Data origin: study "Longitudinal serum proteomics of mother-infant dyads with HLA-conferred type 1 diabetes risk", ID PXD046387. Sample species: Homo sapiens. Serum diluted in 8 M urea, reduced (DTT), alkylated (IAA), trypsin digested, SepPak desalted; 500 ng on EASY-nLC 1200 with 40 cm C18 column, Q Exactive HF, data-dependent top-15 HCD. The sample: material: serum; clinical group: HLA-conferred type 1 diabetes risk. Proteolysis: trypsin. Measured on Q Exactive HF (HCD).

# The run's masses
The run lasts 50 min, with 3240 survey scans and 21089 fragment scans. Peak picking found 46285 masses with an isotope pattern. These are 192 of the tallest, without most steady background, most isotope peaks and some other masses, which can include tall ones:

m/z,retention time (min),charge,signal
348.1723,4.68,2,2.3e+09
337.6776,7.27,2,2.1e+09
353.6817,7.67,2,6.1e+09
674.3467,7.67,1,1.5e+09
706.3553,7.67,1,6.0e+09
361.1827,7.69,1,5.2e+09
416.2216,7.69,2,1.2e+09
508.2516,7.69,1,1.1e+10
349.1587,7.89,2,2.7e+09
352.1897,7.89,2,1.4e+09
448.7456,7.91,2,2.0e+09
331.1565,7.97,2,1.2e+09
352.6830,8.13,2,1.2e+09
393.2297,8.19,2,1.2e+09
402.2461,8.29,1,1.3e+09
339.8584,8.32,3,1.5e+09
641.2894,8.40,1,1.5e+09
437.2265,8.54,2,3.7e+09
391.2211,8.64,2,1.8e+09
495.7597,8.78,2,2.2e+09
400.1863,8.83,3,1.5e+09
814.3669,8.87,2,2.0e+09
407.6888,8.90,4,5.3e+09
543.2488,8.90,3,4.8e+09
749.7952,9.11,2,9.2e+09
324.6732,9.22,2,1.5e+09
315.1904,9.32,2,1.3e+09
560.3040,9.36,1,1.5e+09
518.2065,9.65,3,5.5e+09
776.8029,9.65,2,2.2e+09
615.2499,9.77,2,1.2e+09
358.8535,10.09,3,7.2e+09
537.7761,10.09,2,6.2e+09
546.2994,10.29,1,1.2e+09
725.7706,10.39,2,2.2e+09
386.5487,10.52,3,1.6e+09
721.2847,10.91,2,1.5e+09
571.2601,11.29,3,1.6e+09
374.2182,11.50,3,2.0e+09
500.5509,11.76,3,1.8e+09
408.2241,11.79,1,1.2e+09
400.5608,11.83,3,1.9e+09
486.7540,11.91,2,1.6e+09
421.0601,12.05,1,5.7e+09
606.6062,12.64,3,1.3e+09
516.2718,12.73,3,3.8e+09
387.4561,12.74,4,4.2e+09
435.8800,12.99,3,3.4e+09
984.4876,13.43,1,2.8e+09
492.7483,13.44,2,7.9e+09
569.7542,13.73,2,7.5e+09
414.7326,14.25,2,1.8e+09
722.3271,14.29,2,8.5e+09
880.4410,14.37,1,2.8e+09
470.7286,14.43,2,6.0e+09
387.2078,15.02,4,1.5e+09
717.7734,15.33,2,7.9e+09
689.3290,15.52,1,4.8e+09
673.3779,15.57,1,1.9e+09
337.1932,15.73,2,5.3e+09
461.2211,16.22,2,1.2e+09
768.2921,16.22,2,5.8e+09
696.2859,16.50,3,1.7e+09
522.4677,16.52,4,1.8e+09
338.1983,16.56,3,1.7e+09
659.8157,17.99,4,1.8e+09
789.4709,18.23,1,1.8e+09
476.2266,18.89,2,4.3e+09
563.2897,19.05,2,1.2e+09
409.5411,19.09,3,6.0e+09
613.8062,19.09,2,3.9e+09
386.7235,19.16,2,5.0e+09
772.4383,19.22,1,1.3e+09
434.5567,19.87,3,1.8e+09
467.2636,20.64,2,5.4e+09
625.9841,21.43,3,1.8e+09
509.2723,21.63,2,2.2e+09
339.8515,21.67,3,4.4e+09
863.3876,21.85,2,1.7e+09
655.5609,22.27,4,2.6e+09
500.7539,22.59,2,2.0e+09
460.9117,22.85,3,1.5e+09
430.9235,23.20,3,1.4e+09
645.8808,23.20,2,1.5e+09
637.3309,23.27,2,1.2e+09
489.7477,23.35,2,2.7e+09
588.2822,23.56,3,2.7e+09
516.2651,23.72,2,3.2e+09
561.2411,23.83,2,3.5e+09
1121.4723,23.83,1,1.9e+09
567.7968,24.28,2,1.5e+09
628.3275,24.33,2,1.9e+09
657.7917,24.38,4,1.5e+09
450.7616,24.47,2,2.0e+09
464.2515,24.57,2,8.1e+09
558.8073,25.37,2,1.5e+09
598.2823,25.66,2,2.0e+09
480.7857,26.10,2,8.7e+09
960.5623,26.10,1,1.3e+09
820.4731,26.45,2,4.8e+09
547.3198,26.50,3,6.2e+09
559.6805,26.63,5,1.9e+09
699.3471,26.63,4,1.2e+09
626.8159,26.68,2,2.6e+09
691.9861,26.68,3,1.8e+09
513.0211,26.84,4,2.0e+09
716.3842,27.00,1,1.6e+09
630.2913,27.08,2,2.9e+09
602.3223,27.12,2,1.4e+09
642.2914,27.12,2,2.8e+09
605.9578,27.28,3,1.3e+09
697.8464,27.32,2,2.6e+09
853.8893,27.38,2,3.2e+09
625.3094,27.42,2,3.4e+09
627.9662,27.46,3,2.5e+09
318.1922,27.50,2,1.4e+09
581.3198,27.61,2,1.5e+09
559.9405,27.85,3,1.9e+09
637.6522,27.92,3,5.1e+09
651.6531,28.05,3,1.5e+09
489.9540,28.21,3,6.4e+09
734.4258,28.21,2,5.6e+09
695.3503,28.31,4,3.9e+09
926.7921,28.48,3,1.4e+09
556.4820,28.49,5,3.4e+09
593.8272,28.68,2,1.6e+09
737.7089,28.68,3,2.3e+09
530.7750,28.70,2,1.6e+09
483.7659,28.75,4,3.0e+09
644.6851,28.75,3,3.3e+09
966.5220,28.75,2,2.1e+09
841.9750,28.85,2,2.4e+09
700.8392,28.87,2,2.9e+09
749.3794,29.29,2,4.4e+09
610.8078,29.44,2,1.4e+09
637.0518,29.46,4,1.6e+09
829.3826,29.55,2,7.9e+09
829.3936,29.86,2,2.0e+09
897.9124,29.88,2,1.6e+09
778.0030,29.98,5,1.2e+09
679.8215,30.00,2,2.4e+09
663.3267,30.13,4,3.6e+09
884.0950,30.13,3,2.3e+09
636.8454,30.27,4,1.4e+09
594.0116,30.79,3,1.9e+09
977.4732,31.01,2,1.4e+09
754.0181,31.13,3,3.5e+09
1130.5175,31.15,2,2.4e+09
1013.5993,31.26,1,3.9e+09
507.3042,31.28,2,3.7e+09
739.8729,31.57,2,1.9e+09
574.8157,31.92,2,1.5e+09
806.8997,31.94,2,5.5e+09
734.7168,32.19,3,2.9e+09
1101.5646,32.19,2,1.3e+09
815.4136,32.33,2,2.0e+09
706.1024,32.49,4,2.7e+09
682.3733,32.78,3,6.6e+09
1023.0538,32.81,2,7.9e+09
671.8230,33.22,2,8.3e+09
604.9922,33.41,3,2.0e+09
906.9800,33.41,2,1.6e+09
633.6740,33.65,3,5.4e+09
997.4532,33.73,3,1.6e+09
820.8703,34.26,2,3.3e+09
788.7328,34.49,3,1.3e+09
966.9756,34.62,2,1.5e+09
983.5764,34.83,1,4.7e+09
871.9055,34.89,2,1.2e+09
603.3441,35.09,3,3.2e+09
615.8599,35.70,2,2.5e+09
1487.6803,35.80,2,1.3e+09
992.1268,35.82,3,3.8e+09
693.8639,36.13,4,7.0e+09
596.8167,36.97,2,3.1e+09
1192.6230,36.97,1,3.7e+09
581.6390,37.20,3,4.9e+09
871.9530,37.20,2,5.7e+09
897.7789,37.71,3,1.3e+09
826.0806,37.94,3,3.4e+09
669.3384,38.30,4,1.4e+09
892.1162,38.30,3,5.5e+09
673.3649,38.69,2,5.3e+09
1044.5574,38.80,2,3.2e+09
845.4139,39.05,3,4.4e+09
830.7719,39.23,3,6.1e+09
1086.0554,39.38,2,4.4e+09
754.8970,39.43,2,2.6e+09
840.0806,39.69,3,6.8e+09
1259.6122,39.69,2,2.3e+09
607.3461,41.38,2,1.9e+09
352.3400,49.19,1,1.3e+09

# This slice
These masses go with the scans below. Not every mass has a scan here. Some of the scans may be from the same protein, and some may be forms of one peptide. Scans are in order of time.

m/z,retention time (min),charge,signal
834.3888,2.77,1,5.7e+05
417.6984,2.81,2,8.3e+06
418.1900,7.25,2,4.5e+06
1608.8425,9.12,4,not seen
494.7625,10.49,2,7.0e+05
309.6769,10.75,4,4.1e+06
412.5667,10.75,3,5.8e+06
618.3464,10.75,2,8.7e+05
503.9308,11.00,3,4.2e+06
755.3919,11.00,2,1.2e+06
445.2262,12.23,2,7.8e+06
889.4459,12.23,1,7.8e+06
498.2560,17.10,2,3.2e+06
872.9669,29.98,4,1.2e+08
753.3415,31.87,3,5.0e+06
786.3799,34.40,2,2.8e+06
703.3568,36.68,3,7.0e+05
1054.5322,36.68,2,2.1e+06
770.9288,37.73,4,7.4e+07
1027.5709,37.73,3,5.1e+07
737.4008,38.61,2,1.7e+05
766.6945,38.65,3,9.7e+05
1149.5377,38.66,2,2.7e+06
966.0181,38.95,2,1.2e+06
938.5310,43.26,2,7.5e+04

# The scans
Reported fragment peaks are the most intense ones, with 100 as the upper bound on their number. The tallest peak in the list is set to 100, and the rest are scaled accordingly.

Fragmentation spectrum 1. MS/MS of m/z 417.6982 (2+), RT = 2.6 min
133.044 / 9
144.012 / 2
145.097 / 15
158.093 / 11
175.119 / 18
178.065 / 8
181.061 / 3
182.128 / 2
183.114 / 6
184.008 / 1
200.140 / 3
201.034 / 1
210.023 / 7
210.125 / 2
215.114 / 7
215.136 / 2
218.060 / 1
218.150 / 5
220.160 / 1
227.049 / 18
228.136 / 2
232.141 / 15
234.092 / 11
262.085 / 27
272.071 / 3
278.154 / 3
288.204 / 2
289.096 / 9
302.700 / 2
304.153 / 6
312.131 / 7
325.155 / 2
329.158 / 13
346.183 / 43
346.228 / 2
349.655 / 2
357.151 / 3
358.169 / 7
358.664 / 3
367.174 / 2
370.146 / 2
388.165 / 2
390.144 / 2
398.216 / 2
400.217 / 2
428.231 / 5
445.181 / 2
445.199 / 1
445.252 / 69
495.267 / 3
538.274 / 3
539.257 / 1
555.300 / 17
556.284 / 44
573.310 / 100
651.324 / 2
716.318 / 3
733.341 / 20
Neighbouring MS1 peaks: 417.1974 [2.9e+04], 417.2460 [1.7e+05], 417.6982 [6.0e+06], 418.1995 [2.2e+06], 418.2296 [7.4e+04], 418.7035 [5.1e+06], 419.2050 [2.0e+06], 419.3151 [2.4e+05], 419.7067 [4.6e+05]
Likeliest peptide: TC(+57.02)QVNGR 99%
Protein: Complement factor B (CFB, P00751)
Annotation:
- y5+, 573.310
- y4+, 445.252
- y5-NH3+, 556.284
- y3+, 346.183
- b2+, 262.085
- y6+, 733.341
- y1+, 175.119
- y2+, 232.141
- y3-NH3+, 329.158
- a2+, 234.092
- y1-NH3+, 158.093
- int. C(+57.02)Q, 289.096
- imm(C(cam)), 133.044
- y2-NH3+, 215.114
- y6-NH3++, 358.664
- int. QV-CO, 200.140
- y6-NH3+, 716.318
- b3+, 390.144
- y6++, 367.174
- int. QV, 228.136
- int. C(+57.02)QV, 388.165

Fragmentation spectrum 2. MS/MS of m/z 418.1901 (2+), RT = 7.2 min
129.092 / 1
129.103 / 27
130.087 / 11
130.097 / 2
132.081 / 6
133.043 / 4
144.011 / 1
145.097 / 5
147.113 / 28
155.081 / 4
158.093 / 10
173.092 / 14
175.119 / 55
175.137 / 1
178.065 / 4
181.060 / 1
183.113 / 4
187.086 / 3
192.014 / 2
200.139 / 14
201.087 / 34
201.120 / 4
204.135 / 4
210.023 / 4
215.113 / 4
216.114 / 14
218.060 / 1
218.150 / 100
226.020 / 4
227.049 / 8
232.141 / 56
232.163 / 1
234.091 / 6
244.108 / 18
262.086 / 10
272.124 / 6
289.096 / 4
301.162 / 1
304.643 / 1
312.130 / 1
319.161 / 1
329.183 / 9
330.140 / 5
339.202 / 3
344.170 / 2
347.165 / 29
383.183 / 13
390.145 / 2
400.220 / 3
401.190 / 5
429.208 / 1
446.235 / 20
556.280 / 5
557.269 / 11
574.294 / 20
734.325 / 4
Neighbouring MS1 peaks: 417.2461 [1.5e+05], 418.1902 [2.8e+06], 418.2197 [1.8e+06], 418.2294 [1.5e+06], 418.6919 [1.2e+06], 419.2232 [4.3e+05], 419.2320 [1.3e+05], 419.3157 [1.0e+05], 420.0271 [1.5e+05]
Relative to scan 1, this peptide measures about 0.98 Da heavier. The peaks in common include scan 1's b2+, b3+, y1+ and y2+. Shifted by that mass: scan 1's y3+ to 347.165, y4+ to 446.235, y5+ to 574.294, y6+ to 734.325.
Likeliest peptide: TC(+57.02)QVN(+0.98)GR 99%
Protein: Complement factor B (CFB, P00751)
Annotation:
- y2+, 232.141
- y1+, 175.119
- y3+, 347.165
- y4+, 446.235
- y5+, 574.294
- y5-NH3+, 557.269
- y1-NH3+, 158.093
- b2+, 262.086
- int. VN(+0.98)G, 272.124
- a2+, 234.091
- y3-NH3+, 330.140
- imm(C(cam)), 133.043
- y2-NH3+, 215.113
- y6+, 734.325
- b3+, 390.145
- y4-NH3+, 429.208

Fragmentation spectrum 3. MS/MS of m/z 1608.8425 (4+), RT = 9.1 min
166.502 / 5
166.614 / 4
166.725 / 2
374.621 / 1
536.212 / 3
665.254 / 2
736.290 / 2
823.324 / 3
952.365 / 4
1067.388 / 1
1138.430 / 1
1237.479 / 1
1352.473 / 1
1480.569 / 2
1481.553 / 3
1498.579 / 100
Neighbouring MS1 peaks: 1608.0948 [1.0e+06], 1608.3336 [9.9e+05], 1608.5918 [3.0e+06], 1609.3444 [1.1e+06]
Likeliest peptide: not identified

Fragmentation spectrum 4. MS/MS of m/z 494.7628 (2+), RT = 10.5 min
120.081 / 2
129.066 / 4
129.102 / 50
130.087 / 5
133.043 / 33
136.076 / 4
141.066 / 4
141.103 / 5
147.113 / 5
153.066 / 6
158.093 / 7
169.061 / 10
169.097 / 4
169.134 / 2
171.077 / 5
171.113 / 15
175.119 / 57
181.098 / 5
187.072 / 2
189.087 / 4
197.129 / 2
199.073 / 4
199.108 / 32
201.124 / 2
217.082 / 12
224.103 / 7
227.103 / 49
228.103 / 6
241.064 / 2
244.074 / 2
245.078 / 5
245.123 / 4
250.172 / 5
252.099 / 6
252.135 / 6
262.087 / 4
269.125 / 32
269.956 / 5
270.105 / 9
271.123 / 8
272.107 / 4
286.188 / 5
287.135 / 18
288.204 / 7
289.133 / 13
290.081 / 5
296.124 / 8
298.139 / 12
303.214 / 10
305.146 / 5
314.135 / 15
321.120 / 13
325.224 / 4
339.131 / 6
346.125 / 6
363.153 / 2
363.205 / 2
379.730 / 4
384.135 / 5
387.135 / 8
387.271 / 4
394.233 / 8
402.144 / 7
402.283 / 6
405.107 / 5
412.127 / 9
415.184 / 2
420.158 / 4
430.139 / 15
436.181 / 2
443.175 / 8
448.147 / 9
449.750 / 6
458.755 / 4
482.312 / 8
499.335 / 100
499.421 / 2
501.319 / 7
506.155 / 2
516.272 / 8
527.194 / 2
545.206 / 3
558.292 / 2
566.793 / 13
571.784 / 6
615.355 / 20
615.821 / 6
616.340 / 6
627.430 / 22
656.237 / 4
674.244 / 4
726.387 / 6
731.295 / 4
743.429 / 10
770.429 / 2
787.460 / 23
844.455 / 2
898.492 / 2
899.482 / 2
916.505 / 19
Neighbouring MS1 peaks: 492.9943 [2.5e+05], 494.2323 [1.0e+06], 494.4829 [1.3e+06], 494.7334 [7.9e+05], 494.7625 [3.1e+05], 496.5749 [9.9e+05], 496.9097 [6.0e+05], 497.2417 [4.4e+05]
Likeliest peptide: SGTQNNVLR 90%
Protein: Complement component C7 (C7, P10643)
Annotation:
- y1+, 175.119
- y5+, 615.355
- y6+, 743.429
- y1-NH3+, 158.093
- y4+, 501.319
- y2+, 288.204
- y6-NH3+, 726.387
- y3+, 387.271
- y7+, 844.455

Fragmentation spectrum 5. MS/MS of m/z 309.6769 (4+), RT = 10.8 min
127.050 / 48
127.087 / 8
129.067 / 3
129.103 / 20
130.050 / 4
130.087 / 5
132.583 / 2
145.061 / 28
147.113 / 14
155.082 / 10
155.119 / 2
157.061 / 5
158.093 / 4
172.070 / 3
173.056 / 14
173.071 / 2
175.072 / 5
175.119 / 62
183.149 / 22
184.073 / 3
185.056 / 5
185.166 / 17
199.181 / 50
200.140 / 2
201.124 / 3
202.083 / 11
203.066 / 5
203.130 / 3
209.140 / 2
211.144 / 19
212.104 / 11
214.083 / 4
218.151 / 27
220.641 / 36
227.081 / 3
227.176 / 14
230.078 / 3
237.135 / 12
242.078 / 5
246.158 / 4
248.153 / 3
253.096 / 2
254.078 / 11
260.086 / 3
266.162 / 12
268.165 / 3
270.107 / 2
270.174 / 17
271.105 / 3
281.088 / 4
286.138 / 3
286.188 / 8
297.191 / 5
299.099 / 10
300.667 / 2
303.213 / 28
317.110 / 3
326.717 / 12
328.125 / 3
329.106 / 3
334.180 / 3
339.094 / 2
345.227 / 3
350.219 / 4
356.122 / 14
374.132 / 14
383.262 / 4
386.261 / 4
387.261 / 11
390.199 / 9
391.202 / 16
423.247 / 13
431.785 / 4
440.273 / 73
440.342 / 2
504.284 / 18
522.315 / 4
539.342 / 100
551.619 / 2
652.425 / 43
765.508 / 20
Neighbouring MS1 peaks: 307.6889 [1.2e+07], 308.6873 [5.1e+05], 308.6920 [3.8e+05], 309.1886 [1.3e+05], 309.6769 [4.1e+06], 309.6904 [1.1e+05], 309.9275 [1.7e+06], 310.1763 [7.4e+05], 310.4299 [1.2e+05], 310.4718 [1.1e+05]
Likeliest peptide: GDSGGPLIVHKR 99%
Protein: Complement factor B (CFB, P00751)
Annotation:
- y4+, 539.342
- y3+, 440.273
- y1+, 175.119
- int. LI-CO, 199.181
- y5+, 652.425
- y3++, 220.641
- a2+, 145.061
- y2+, 303.213
- int. PL-CO, 183.149
- y6+, 765.508
- int. PL, 211.144
- y4++, 270.174
- int. LI, 227.176
- b5+, 374.132
- b5-H2O+, 356.122
- b2+, 173.056
- y3-NH3+, 423.247
- y5++, 326.717
- int. HK, 266.162
- int. VH, 237.135
- int. SGG, 202.083
- int. GGP, 212.104
- b4-H2O+, 299.099
- int. GP, 155.082
- int. GP-CO, 127.087
- y2-NH3+, 286.188
- b3-H2O+, 242.078
- int. DS, 203.066
- int. DS-H2O, 185.056
- int. DS-CO, 175.072
- y6++, 383.262
- y7++, 431.785
- y4-NH3+, 522.315
- int. IVH, 350.219
- y1-NH3+, 158.093
- b4+, 317.110
- int. SGG-H2O, 184.073
- int. GPL, 268.165
- b3+, 260.086
- int. VH-CO, 209.140

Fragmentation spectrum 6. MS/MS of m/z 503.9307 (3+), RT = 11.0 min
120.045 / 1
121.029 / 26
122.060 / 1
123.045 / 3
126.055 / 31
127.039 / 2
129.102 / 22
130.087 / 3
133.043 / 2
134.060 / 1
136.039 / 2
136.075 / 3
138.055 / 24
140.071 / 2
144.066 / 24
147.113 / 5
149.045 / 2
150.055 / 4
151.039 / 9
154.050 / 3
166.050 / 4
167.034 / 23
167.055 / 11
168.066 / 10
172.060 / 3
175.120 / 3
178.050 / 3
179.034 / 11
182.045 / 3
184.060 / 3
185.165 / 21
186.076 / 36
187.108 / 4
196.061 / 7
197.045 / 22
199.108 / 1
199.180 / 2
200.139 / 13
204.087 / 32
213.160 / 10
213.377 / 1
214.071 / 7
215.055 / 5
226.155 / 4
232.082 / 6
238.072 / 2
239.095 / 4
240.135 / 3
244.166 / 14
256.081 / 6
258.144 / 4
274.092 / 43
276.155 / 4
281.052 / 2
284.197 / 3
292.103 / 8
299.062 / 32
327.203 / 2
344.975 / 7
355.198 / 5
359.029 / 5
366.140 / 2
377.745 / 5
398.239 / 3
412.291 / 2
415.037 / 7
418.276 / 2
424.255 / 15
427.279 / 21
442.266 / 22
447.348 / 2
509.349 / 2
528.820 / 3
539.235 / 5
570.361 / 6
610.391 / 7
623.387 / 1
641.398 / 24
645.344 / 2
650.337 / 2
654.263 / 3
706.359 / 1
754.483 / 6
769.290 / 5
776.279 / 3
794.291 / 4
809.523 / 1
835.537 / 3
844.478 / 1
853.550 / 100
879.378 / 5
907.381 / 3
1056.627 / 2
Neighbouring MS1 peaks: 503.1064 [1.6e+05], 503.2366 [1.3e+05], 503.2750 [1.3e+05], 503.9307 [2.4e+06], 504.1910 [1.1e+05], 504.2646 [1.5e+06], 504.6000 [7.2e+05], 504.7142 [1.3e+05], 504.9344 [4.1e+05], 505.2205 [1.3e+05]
Likeliest peptide: VLAKPT(+656.23)PK 90%
Protein: Proteoglycan 4 (PRG4, Q92954)
Annotation:
- Y0+, 853.550
- NeuAc-H2O oxonium, 274.092
- HexNAc-H2O oxonium, 186.076
- HexNAc oxonium, 204.087
- HexNAc fragment oxonium, 138.055
- y6+, 641.398
- HexNAc fragment oxonium, 144.066
- y4+, 442.266
- y1-H2O+, 129.102
- Y0++, 427.279
- a2+, 185.165
- y4-H2O+, 424.255
- y2+, 244.166
- int. AK, 200.139
- b2+, 213.160
- HexNAc-2H2O oxonium, 168.066
- NeuAc oxonium, 292.103
- b6+, 610.391
- y5+, 570.361
- y7+, 754.483
- y7++, 377.745
- y1+, 147.113
- y2-H2O+, 226.155
- Y1++, 528.820
- int. AKPT, 398.239
- b3+, 284.197
- y1-NH3+, 130.087
- b5+, 509.349
- b4+, 412.291
- HexHexNAc oxonium, 366.140
- y3-H2O+, 327.203
- Y1+, 1056.627
- int. PT, 199.108
- y6-H2O+, 623.387

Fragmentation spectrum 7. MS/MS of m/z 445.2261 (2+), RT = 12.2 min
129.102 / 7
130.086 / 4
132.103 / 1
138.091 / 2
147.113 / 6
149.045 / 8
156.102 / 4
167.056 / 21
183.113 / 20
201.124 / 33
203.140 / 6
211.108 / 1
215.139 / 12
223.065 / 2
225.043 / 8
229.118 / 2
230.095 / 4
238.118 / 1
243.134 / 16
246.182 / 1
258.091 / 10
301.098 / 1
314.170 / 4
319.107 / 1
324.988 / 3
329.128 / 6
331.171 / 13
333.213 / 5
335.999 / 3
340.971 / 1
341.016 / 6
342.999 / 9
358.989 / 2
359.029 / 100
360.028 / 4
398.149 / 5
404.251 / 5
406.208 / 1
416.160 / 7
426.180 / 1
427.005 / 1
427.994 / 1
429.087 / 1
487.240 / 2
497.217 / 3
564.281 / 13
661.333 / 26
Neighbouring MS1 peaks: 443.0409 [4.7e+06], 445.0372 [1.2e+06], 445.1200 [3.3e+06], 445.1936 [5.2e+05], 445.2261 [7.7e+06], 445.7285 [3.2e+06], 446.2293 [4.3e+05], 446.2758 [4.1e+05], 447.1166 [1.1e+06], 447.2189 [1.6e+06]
Likeliest peptide: EVPC(+57.02)ASVK 99%
Protein: Complement component C7 (C7, P10643)
Annotation:
- a2+, 201.124
- y6+, 661.333
- y5+, 564.281
- y6++, 331.171
- y1-H2O+, 129.102
- int. PC(+57.02)AS, 416.160
- y1+, 147.113
- int. PC(+57.02)A, 329.128
- y4+, 404.251
- y3+, 333.213
- y1-NH3+, 130.086
- b2+, 229.118
- b2-H2O+, 211.108
- int. C(+57.02)AS, 319.107
- int. C(+57.02)AS-H2O, 301.098
- y2+, 246.182

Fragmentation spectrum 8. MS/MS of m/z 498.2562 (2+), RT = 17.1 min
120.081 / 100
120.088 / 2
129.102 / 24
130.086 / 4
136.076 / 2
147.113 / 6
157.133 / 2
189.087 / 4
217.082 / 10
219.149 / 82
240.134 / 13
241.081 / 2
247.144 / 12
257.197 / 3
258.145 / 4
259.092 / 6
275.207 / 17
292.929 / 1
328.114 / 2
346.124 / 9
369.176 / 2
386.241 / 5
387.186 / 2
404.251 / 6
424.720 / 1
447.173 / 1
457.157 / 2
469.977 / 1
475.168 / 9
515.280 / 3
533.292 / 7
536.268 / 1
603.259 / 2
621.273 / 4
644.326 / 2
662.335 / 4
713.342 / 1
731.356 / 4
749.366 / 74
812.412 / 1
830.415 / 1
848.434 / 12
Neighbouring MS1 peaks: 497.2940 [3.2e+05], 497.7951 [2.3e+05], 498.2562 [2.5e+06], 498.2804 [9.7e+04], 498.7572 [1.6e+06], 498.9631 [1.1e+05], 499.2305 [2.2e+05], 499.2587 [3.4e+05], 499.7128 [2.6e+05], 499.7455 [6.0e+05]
Likeliest peptide: FVSEEEKK 99%
Protein: Complement factor B (CFB, P00751)
Annotation:
- imm(F), 120.081
- a2+, 219.149
- y6+, 749.366
- y1-H2O+, 129.102
- y2+, 275.207
- y7+, 848.434
- b2+, 247.144
- int. SE, 217.082
- int. SEE, 346.124
- int. SEEE, 475.168
- y4+, 533.292
- int. EE, 259.092
- y3+, 404.251
- y1+, 147.113
- y3-H2O+, 386.241
- int. SE-CO, 189.087
- y5+, 662.335
- y4-H2O++, 258.145
- y1-NH3+, 130.086
- y6-H2O+, 731.356
- y2-H2O+, 257.197
- y4-H2O+, 515.280
- int. EEK-H2O, 369.176
- int. EE-H2O, 241.081
- int. EEK, 387.186
- int. SEE-H2O, 328.114
- y5-H2O+, 644.326
- y7++, 424.720

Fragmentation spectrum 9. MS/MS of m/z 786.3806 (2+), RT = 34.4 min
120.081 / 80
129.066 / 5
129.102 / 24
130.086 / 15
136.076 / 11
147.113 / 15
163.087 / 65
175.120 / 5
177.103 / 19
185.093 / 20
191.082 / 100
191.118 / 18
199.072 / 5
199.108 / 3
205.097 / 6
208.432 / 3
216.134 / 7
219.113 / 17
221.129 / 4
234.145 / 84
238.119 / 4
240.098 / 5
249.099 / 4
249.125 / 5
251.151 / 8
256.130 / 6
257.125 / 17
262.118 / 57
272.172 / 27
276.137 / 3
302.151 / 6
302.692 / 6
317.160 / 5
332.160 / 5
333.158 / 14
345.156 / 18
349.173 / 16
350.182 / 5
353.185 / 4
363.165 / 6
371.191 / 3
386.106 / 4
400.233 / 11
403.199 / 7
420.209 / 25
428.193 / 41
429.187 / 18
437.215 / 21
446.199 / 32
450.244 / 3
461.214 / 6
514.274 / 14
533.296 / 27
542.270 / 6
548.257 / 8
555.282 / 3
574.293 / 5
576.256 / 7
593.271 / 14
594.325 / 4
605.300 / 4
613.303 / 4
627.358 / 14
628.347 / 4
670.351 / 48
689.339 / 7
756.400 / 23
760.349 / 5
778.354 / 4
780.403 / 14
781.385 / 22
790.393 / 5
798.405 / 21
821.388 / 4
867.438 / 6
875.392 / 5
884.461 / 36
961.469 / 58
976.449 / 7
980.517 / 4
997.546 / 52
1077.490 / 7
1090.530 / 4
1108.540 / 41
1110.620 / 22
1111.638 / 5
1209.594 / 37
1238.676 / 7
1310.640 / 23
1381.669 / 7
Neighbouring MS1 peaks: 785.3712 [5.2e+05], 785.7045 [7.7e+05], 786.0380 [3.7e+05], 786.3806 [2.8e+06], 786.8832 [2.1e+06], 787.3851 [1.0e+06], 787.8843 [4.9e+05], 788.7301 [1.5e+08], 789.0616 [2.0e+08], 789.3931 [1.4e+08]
Likeliest peptide: (+43.01)-FATTFYQHLADSK 90%
Protein: Antithrombin-III (SERPINC1, P01008)
Annotation:
- b1+, 191.082
- y2+, 234.145
- imm(F), 120.081
- a1+, 163.087
- y8+, 961.469
- b2+, 262.118
- y6+, 670.351
- y9+, 1108.540
- y10+, 1209.594
- b4-H2O+, 446.199
- y5+, 533.296
- y4+, 420.209
- y1-H2O+, 129.102
- y11+, 1310.640
- y7-NH3+, 781.385
- int. HLAD, 437.215
- y7+, 798.405
- int. YQH, 429.187
- b3-H2O+, 345.156
- y3+, 349.173
- y1+, 147.113
- y1-NH3+, 130.086
- b5-H2O+, 593.271
- y7-H2O+, 780.403
- imm(Y), 136.076
- int. HL, 251.151
- int. FYQH, 576.256
- y2-H2O+, 216.134
- y12+, 1381.669
- int. YQHL, 542.270
- b3+, 363.165
- int. TF, 249.125
- int. TF-CO, 221.129
- y10++, 605.300
- y9-H2O+, 1090.530
- int. QHLA, 450.244

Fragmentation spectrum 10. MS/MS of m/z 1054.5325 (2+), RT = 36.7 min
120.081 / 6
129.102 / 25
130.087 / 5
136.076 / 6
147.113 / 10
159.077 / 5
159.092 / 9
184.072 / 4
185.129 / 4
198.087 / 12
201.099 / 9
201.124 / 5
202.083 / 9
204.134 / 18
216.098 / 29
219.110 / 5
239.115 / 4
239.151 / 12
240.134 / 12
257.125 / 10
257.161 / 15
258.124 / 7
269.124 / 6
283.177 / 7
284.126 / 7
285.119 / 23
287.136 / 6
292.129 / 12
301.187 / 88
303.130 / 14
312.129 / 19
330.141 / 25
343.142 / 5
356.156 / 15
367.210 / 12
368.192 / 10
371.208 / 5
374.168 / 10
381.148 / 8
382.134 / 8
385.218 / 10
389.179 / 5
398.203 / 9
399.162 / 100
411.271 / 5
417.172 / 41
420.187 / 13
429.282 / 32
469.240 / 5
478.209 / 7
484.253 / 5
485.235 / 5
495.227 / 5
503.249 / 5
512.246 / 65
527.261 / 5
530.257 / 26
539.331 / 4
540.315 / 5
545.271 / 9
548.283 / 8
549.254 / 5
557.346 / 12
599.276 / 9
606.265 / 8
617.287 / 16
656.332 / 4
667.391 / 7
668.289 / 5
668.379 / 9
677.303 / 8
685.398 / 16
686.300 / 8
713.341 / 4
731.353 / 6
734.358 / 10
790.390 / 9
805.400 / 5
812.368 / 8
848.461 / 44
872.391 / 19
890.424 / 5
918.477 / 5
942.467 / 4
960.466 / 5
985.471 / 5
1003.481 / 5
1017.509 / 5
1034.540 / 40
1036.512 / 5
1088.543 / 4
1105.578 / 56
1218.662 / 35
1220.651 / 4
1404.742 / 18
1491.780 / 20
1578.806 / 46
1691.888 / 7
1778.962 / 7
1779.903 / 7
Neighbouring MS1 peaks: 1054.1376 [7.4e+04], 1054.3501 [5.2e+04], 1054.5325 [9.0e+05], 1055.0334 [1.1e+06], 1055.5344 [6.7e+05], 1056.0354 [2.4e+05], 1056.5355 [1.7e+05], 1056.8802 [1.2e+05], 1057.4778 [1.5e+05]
Likeliest peptide: (+43.01)-ASQSISSWLAWYQQKPGK 90%
Protein: Immunoglobulin kappa variable 1-5 (IGKV1-5, P01602)
Annotation:
- b4-H2O+, 399.162
- y3+, 301.187
- b5-H2O+, 512.246
- y9+, 1105.578
- y13+, 1578.806
- y7+, 848.461
- b4+, 417.172
- y8+, 1034.540
- y10+, 1218.662
- y4+, 429.282
- int. SQ, 216.098
- b5+, 530.257
- y1-H2O+, 129.102
- b3+, 330.141
- int. SQS-H2O, 285.119
- y12+, 1491.780
- b8-H2O+, 872.391
- b3-H2O+, 312.129
- y2+, 204.134
- y11+, 1404.742
- y6+, 685.398
- b6+, 617.287
- int. QK, 257.161
- int. SQS, 303.130
- int. YQQ, 420.187
- int. YQ, 292.129
- y5+, 557.346
- int. SQ-H2O, 198.087
- int. QQK, 385.218
- int. QQ, 257.125
- y1+, 147.113
- imm(W), 159.092
- b2+, 202.083
- b6-H2O+, 599.276
- y6-NH3+, 668.379
- int. YQQK, 548.283
- int. WYQQ, 606.265
- y3-H2O+, 283.177
- y14+, 1691.888
- int. WYQ, 478.209
- int. AW, 258.124
- imm(Y), 136.076
- y5-NH3+, 540.315
- int. WLA, 371.208
- int. SI, 201.124
- y4-H2O+, 411.271
- b9+, 1003.481
- y1-NH3+, 130.087
- a4+, 389.179
- y8-NH3+, 1017.509
- b9-H2O+, 985.471
- int. LA, 185.129
- b2-H2O+, 184.072
- y9-NH3+, 1088.543

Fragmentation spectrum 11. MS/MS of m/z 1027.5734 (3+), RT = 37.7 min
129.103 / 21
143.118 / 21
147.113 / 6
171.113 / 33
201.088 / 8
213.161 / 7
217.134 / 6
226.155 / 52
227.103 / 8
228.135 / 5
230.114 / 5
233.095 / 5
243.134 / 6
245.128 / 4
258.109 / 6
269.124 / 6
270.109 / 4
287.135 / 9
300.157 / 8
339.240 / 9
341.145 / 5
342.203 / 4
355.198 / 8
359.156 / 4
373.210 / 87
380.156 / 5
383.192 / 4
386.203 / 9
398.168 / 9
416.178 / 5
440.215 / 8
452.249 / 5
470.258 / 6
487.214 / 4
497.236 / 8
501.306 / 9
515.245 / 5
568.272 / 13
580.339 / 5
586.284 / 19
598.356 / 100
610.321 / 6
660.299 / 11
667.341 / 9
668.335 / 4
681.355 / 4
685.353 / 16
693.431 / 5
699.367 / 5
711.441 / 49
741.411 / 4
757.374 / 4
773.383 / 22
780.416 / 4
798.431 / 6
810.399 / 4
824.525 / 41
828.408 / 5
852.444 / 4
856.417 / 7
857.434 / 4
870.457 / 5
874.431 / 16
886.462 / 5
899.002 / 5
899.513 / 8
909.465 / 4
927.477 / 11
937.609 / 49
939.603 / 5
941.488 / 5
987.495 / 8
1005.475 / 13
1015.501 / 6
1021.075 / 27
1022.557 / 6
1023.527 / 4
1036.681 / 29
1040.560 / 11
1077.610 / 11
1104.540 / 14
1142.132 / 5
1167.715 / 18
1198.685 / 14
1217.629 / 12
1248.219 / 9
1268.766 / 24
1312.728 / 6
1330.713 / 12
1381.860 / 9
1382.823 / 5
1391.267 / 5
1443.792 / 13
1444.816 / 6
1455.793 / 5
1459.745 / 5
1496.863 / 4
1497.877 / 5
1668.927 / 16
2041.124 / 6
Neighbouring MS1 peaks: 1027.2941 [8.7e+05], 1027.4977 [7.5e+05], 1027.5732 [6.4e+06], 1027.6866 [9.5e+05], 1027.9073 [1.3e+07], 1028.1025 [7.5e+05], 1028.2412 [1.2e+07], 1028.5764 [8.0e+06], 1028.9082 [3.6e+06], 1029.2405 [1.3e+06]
Likeliest peptide: VAEGTQVLELPFKGDDITMVLILPKPEK 99%
Protein: Antithrombin-III (SERPINC1, P01008)
Annotation:
- y5+, 598.356
- y3+, 373.210
- int. PK, 226.155
- y8+, 937.609
- y6+, 711.441
- y7+, 824.525
- b2+, 171.113
- y9+, 1036.681
- y18++, 1021.075
- y11+, 1268.766
- a2+, 143.118
- y1-H2O+, 129.103
- b6+, 586.284
- y10+, 1167.715
- y15+, 1668.927
- b7+, 685.353
- y21++, 1198.685
- b6-H2O+, 568.272
- y19++, 1077.610
- int. PFKGDD, 660.299
- b9+, 927.477
- b10+, 1040.560
- y22++, 1248.219
- int. LPK, 339.240
- b7-H2O+, 667.341
- y12+, 1381.860
- int. GTQ, 287.135
- int. GTQV, 386.203
- y4+, 501.306
- y3-H2O+, 355.198
- b3+, 300.157
- int. AE, 201.088
- b5-H2O+, 440.215
- int. PE, 227.103
- int. VL, 213.161
- y18+, 2041.124
- y1+, 147.113
- b10-H2O+, 1022.557
- b8+, 798.431
- int. AEG, 258.109
- int. LE, 243.134
- int. QVLE, 470.258
- int. GTQ-H2O, 269.124
- int. PF-CO, 217.134
- y16++, 899.002
- int. QV, 228.135
- int. PKPE, 452.249
- y20++, 1142.132
- y25++, 1391.267
- y6-H2O+, 693.431
- int. TQ, 230.114
- y26++, 1455.793
- int. EGTQ, 416.178
- y5-H2O+, 580.339
- int. TM, 233.095
- y13+ isotope, 1497.877
- int. PF, 245.128
- b9-H2O+, 909.465
- int. AEGT, 359.156
- b7-NH3+, 668.335
- b10-NH3+, 1023.527
- y13+, 1496.863
- b8-H2O+, 780.416
- int. VLE, 342.203

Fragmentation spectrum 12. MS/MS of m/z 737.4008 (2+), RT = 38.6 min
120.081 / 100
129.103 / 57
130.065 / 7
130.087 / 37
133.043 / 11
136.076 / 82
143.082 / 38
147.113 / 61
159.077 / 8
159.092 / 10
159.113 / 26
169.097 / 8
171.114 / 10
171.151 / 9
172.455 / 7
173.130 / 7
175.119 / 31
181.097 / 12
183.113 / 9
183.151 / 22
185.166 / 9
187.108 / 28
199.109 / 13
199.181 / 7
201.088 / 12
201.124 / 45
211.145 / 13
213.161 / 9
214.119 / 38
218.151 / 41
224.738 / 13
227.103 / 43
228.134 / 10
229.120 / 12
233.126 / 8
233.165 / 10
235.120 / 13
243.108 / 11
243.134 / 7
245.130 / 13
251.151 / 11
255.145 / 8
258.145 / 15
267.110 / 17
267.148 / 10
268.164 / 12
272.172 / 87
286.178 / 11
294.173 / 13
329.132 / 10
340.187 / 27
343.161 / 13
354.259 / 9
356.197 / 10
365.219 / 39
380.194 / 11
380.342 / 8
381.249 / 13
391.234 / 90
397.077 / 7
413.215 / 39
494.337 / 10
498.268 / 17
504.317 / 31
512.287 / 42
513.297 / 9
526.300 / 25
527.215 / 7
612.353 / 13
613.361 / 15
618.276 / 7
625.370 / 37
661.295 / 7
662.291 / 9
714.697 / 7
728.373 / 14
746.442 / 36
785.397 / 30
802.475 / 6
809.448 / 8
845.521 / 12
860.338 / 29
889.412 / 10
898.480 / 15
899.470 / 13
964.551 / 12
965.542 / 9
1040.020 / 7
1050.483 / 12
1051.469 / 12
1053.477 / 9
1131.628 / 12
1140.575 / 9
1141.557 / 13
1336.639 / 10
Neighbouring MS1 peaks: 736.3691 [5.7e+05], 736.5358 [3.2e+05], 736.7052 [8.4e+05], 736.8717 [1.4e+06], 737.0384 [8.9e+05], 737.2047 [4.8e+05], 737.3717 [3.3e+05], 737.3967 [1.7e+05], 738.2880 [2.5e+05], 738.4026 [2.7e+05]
Likeliest peptide: (+43.01)-VAEGTQVLELPFK 90%
Protein: Antithrombin-III (SERPINC1, P01008)
Annotation:
- imm(F), 120.081
- y3+, 391.234
- y1+, 147.113
- y1-H2O+, 129.103
- y6-NH3++, 365.219
- b1+, 143.082
- b2+, 214.119
- y1-NH3+, 130.087
- y6+, 746.442
- y4+, 504.317
- int. ELP, 340.187
- b3+, 343.161
- y10+, 1131.628
- y7+, 845.521

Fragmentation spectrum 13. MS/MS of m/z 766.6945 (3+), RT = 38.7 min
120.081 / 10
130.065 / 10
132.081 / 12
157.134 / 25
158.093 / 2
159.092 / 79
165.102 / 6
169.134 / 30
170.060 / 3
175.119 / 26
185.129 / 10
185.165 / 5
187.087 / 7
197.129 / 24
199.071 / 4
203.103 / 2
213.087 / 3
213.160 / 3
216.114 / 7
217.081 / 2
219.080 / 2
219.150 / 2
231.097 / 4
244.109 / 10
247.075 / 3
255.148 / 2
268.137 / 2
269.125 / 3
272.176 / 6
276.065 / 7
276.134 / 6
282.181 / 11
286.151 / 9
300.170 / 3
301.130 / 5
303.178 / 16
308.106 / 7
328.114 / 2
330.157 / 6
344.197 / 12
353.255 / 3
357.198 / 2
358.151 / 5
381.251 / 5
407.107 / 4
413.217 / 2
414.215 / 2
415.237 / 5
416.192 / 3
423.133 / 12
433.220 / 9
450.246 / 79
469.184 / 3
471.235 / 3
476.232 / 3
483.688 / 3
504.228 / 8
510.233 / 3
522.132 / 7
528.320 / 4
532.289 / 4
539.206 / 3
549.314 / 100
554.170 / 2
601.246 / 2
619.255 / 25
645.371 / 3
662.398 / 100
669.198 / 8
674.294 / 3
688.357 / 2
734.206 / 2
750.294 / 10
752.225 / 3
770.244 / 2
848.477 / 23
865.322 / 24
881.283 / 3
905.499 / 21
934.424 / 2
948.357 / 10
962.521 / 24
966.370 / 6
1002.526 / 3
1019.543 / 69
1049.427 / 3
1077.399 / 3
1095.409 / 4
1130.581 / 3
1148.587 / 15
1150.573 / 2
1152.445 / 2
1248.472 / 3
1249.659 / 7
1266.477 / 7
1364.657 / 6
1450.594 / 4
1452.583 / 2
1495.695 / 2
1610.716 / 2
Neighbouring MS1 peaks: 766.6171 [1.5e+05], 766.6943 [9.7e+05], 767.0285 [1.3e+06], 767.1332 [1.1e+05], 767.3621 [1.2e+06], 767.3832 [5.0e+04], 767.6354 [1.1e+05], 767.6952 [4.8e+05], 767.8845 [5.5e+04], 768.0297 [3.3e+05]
Likeliest peptide: ALPVFC(+57.02)DMDTEGGGWLVFQR 99%
Protein: Ficolin-3 (FCN3, O75636)
Annotation:
- y5+, 662.398
- y4+, 549.314
- y3+, 450.246
- imm(W), 159.092
- y9+, 1019.543
- int. PV-CO, 169.134
- y1+, 175.119
- a2+, 157.134
- int. PVFC(+57.02)D, 619.255
- int. PV, 197.129
- y8+, 962.521
- y6+, 848.477
- y7+, 905.499
- y2+, 303.178
- y10+, 1148.587
- int. FC(+57.02)D, 423.133
- int. PVF, 344.197
- b3+, 282.181
- b2+, 185.129
- imm(F), 120.081
- int. GW, 244.109
- int. PVFC(+57.02)DM, 750.294
- y3-NH3+, 433.220
- y2-NH3+, 286.151
- int. PVFC(+57.02), 504.228
- int. C(+57.02)DMD, 522.132
- int. GW-CO, 216.114
- int. FC(+57.02), 308.106
- int. C(+57.02)D, 276.065
- int. FQ, 276.134
- y12+, 1364.657
- int. WL-CO, 272.176
- b4+, 381.251
- int. GGW, 301.130
- int. LV-CO, 185.165
- int. GGGW, 358.151
- y4-NH3+, 532.289
- int. TE, 231.097
- b5+, 528.320
- int. DT-H2O, 199.071
- b14+, 1450.594
- int. C(+57.02)DM, 407.107
- int. LV, 213.160
- y10-H2O+, 1130.581
- int. WL, 300.170
- a4+, 353.255
- y5-NH3+, 645.371
- int. DM, 247.075
- y9-NH3+, 1002.526
- int. TE-H2O, 213.087
- y1-NH3+, 158.093
- int. GGWL, 414.215
- b6+, 688.357
- int. TE-CO, 203.103
- y14+, 1610.716
- int. DT, 217.081
- int. FC(+57.02)DM, 554.170
- b8+, 934.424
- y13+, 1495.695
- int. DM-CO, 219.080

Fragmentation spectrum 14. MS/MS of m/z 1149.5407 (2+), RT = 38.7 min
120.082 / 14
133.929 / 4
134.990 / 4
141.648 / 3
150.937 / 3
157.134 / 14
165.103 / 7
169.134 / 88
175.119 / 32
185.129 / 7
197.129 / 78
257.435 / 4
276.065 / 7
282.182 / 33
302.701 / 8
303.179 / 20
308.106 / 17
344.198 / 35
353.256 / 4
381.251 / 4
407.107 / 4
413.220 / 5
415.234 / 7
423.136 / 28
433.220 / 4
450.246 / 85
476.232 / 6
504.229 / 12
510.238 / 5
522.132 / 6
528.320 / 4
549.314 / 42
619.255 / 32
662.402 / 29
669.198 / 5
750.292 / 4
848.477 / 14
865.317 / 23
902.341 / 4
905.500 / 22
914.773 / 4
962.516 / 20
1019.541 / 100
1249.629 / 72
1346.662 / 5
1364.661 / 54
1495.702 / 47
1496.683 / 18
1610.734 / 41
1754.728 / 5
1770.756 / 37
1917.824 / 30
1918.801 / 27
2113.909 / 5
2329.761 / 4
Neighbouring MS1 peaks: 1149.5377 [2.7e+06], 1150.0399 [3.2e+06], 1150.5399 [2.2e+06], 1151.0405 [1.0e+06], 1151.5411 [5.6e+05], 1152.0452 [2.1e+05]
Same neutral mass as scan 13, at another charge and at about the same time. The peaks in common include that scan's y5+, y6+, y7+, y8+, y9+, y12+, y13+ and y14+.
Likeliest peptide: ALPVFC(+57.02)DMDTEGGGWLVFQR 99%
Protein: Ficolin-3 (FCN3, O75636)
Annotation:
- y9+, 1019.541
- int. PV-CO, 169.134
- y3+, 450.246
- int. PV, 197.129
- y11+, 1249.629
- y12+, 1364.661
- y13+, 1495.702
- y4+, 549.314
- y14+, 1610.734
- y15+, 1770.756
- int. PVF, 344.198
- b3+, 282.182
- int. PVFC(+57.02)D, 619.255
- y1+, 175.119
- y16+, 1917.824
- y5+, 662.402
- int. FC(+57.02)D, 423.136
- y7+, 905.500
- y8+, 962.516
- y2+, 303.179
- int. FC(+57.02), 308.106
- imm(F), 120.082
- y6+, 848.477
- a2+, 157.134
- int. PVFC(+57.02), 504.229
- b2+, 185.129
- int. C(+57.02)D, 276.065
- int. C(+57.02)DMD, 522.132
- y12-H2O+, 1346.662
- int. PVFC(+57.02)DM, 750.292
- y3-NH3+, 433.220
- int. C(+57.02)DM, 407.107
- b4+, 381.251
- a4+, 353.256
- b5+, 528.320

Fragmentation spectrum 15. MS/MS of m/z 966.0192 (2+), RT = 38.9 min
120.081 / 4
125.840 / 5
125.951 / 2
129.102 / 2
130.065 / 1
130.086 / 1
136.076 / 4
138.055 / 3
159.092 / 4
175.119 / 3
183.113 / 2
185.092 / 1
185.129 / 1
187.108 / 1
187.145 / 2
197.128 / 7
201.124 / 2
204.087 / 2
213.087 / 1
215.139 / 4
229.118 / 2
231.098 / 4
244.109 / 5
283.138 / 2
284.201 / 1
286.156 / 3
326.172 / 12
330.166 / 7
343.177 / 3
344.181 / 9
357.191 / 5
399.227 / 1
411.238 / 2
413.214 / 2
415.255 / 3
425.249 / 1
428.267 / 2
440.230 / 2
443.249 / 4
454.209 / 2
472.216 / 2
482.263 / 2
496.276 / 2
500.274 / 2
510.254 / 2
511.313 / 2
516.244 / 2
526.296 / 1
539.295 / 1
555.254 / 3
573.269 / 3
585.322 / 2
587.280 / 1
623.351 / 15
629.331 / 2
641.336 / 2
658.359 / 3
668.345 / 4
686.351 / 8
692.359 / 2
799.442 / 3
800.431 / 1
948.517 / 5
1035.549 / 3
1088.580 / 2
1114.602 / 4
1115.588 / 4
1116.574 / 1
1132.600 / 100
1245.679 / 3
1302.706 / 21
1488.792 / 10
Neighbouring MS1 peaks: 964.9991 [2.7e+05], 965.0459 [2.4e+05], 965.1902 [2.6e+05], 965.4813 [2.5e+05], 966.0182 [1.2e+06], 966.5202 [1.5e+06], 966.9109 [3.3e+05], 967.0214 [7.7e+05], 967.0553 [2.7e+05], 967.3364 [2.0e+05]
Likeliest peptide: ITEVWGIPSPIDTVFTR 99%
Protein: Proteoglycan 4 (PRG4, Q92954)
Annotation:
- y10+, 1132.600
- y12+, 1302.706
- y5+, 623.351
- b3-H2O+, 326.172
- y13+, 1488.792
- b3+, 344.181
- b6+, 686.351
- int. TEV, 330.166
- b2-H2O+, 197.128
- int. WG, 244.109
- int. WGI, 357.191
- y8+, 948.517
- int. TE, 231.098
- imm(W), 159.092
- b2+, 215.139
- b6-H2O+, 668.345
- imm(F), 120.081
- b4+, 443.249
- y11+, 1245.679
- y1+, 175.119
- int. VW, 286.156
- a4+, 415.255
- y9+, 1035.549
- b7+, 799.442
- int. VWG, 343.177
- a6+, 658.359
- int. EVWG, 472.216
- b5+, 629.331
- int. TEVW, 516.244
- int. PSPID, 510.254
- int. TV, 201.124
- int. EV, 229.118
- a2+, 187.145
- int. TV-H2O, 183.113
- int. TE-H2O, 213.087
- int. PS, 185.092

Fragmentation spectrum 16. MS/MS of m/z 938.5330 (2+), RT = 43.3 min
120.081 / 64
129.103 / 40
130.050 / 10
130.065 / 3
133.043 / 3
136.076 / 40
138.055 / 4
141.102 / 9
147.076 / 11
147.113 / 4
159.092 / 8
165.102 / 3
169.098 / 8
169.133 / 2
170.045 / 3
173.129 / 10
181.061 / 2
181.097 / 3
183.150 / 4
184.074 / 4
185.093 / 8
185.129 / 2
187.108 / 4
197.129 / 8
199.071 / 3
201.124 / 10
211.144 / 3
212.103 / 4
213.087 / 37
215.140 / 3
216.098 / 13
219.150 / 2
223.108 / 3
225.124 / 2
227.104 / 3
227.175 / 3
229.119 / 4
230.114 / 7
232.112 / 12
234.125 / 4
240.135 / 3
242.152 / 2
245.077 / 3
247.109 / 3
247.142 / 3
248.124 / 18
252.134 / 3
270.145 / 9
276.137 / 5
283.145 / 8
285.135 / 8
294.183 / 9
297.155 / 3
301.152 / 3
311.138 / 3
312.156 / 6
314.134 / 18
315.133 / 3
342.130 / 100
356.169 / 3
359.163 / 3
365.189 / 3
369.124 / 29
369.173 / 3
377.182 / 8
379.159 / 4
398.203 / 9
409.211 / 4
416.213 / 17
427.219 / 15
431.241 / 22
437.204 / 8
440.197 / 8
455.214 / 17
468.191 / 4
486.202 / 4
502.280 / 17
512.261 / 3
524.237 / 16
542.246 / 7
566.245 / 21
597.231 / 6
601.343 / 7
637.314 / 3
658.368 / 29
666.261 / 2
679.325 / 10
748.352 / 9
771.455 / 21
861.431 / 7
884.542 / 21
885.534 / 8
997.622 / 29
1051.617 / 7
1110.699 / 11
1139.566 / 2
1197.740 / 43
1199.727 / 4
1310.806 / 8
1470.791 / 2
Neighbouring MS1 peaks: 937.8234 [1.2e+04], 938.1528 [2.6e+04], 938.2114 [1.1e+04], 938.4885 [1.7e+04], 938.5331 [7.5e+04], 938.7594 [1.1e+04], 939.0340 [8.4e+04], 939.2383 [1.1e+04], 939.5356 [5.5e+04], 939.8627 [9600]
Likeliest peptide: EIPDE(-18.01)ISILLLGVAHFK 80% / EIPD(-18.01)EISILLLGVAHFK 5% / something unlisted 15%
Protein: Pigment epithelium-derived factor (SERPINF1, P36955)
Annotation, taking the likeliest candidate:
- imm(F), 120.081
- y11+, 1197.740
- y1-H2O+, 129.103
- y9+, 997.622
- y6+, 658.368
- y3+, 431.241
- y7+, 771.455
- b5+, 566.245
- y8+, 884.542
- b4+, 455.214
- y4+, 502.280
- int. PDE(-18.01)IS, 524.237
- a4+, 427.219
- y10+, 1110.699
- b6+, 679.325
- b7-H2O+, 748.352
- y2+, 294.183
- y12+, 1310.806
- b4-H2O+, 437.204
- b8-H2O+, 861.431
- y5+, 601.343
- int. E(-18.01)IS, 312.156
- y1+, 147.113
- a2+, 215.140
- b2-H2O+, 225.124

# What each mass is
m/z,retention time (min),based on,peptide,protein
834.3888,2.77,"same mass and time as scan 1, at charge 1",TC(+57.02)QVNGR,CFB
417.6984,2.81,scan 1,TC(+57.02)QVNGR,CFB
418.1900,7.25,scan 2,TC(+57.02)QVN(+0.98)GR,CFB
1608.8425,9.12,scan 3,no label,-
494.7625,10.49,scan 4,SGTQNNVLR,C7
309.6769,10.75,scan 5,GDSGGPLIVHKR,CFB
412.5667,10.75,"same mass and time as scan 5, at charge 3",GDSGGPLIVHKR,CFB
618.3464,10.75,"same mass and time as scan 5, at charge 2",GDSGGPLIVHKR,CFB
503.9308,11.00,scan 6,VLAKPT(+656.23)PK,PRG4
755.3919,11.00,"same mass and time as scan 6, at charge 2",VLAKPT(+656.23)PK,PRG4
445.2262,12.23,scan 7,EVPC(+57.02)ASVK,C7
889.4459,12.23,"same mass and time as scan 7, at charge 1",EVPC(+57.02)ASVK,C7
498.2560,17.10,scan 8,FVSEEEKK,CFB
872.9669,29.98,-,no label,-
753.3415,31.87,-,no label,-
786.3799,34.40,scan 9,(+43.01)-FATTFYQHLADSK,SERPINC1
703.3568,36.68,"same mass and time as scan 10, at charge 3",(+43.01)-ASQSISSWLAWYQQKPGK,IGKV1-5
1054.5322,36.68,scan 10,(+43.01)-ASQSISSWLAWYQQKPGK,IGKV1-5
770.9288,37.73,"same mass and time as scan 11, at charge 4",VAEGTQVLELPFKGDDITMVLILPKPEK,SERPINC1
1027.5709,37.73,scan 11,VAEGTQVLELPFKGDDITMVLILPKPEK,SERPINC1
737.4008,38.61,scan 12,(+43.01)-VAEGTQVLELPFK,SERPINC1
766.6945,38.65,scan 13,ALPVFC(+57.02)DMDTEGGGWLVFQR,FCN3
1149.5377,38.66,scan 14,ALPVFC(+57.02)DMDTEGGGWLVFQR,FCN3
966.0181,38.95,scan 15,ITEVWGIPSPIDTVFTR,PRG4
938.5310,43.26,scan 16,EIPDE(-18.01)ISILLLGVAHFK (site uncertain),SERPINF1

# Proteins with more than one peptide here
- Scans 1, 2, 5 and 8: 3 peptides of Complement factor B (CFB, P00751). These scans cover residues 144-150, 632-639 and 697-708 of its 764 residues.
- Scans 4 and 7: 2 peptides of Complement component C7 (C7, P10643). These scans cover residues 364-372 and 430-437 of its 843 residues.
- Scans 6 and 15: 2 peptides of Proteoglycan 4 (PRG4, Q92954). These scans cover residues 327-334 and 1185-1201 of its 1404 residues.
- Scans 9, 11 and 12: 3 peptides of Antithrombin-III (SERPINC1, P01008). These scans cover residues 90-102 and 295-322 of its 464 residues.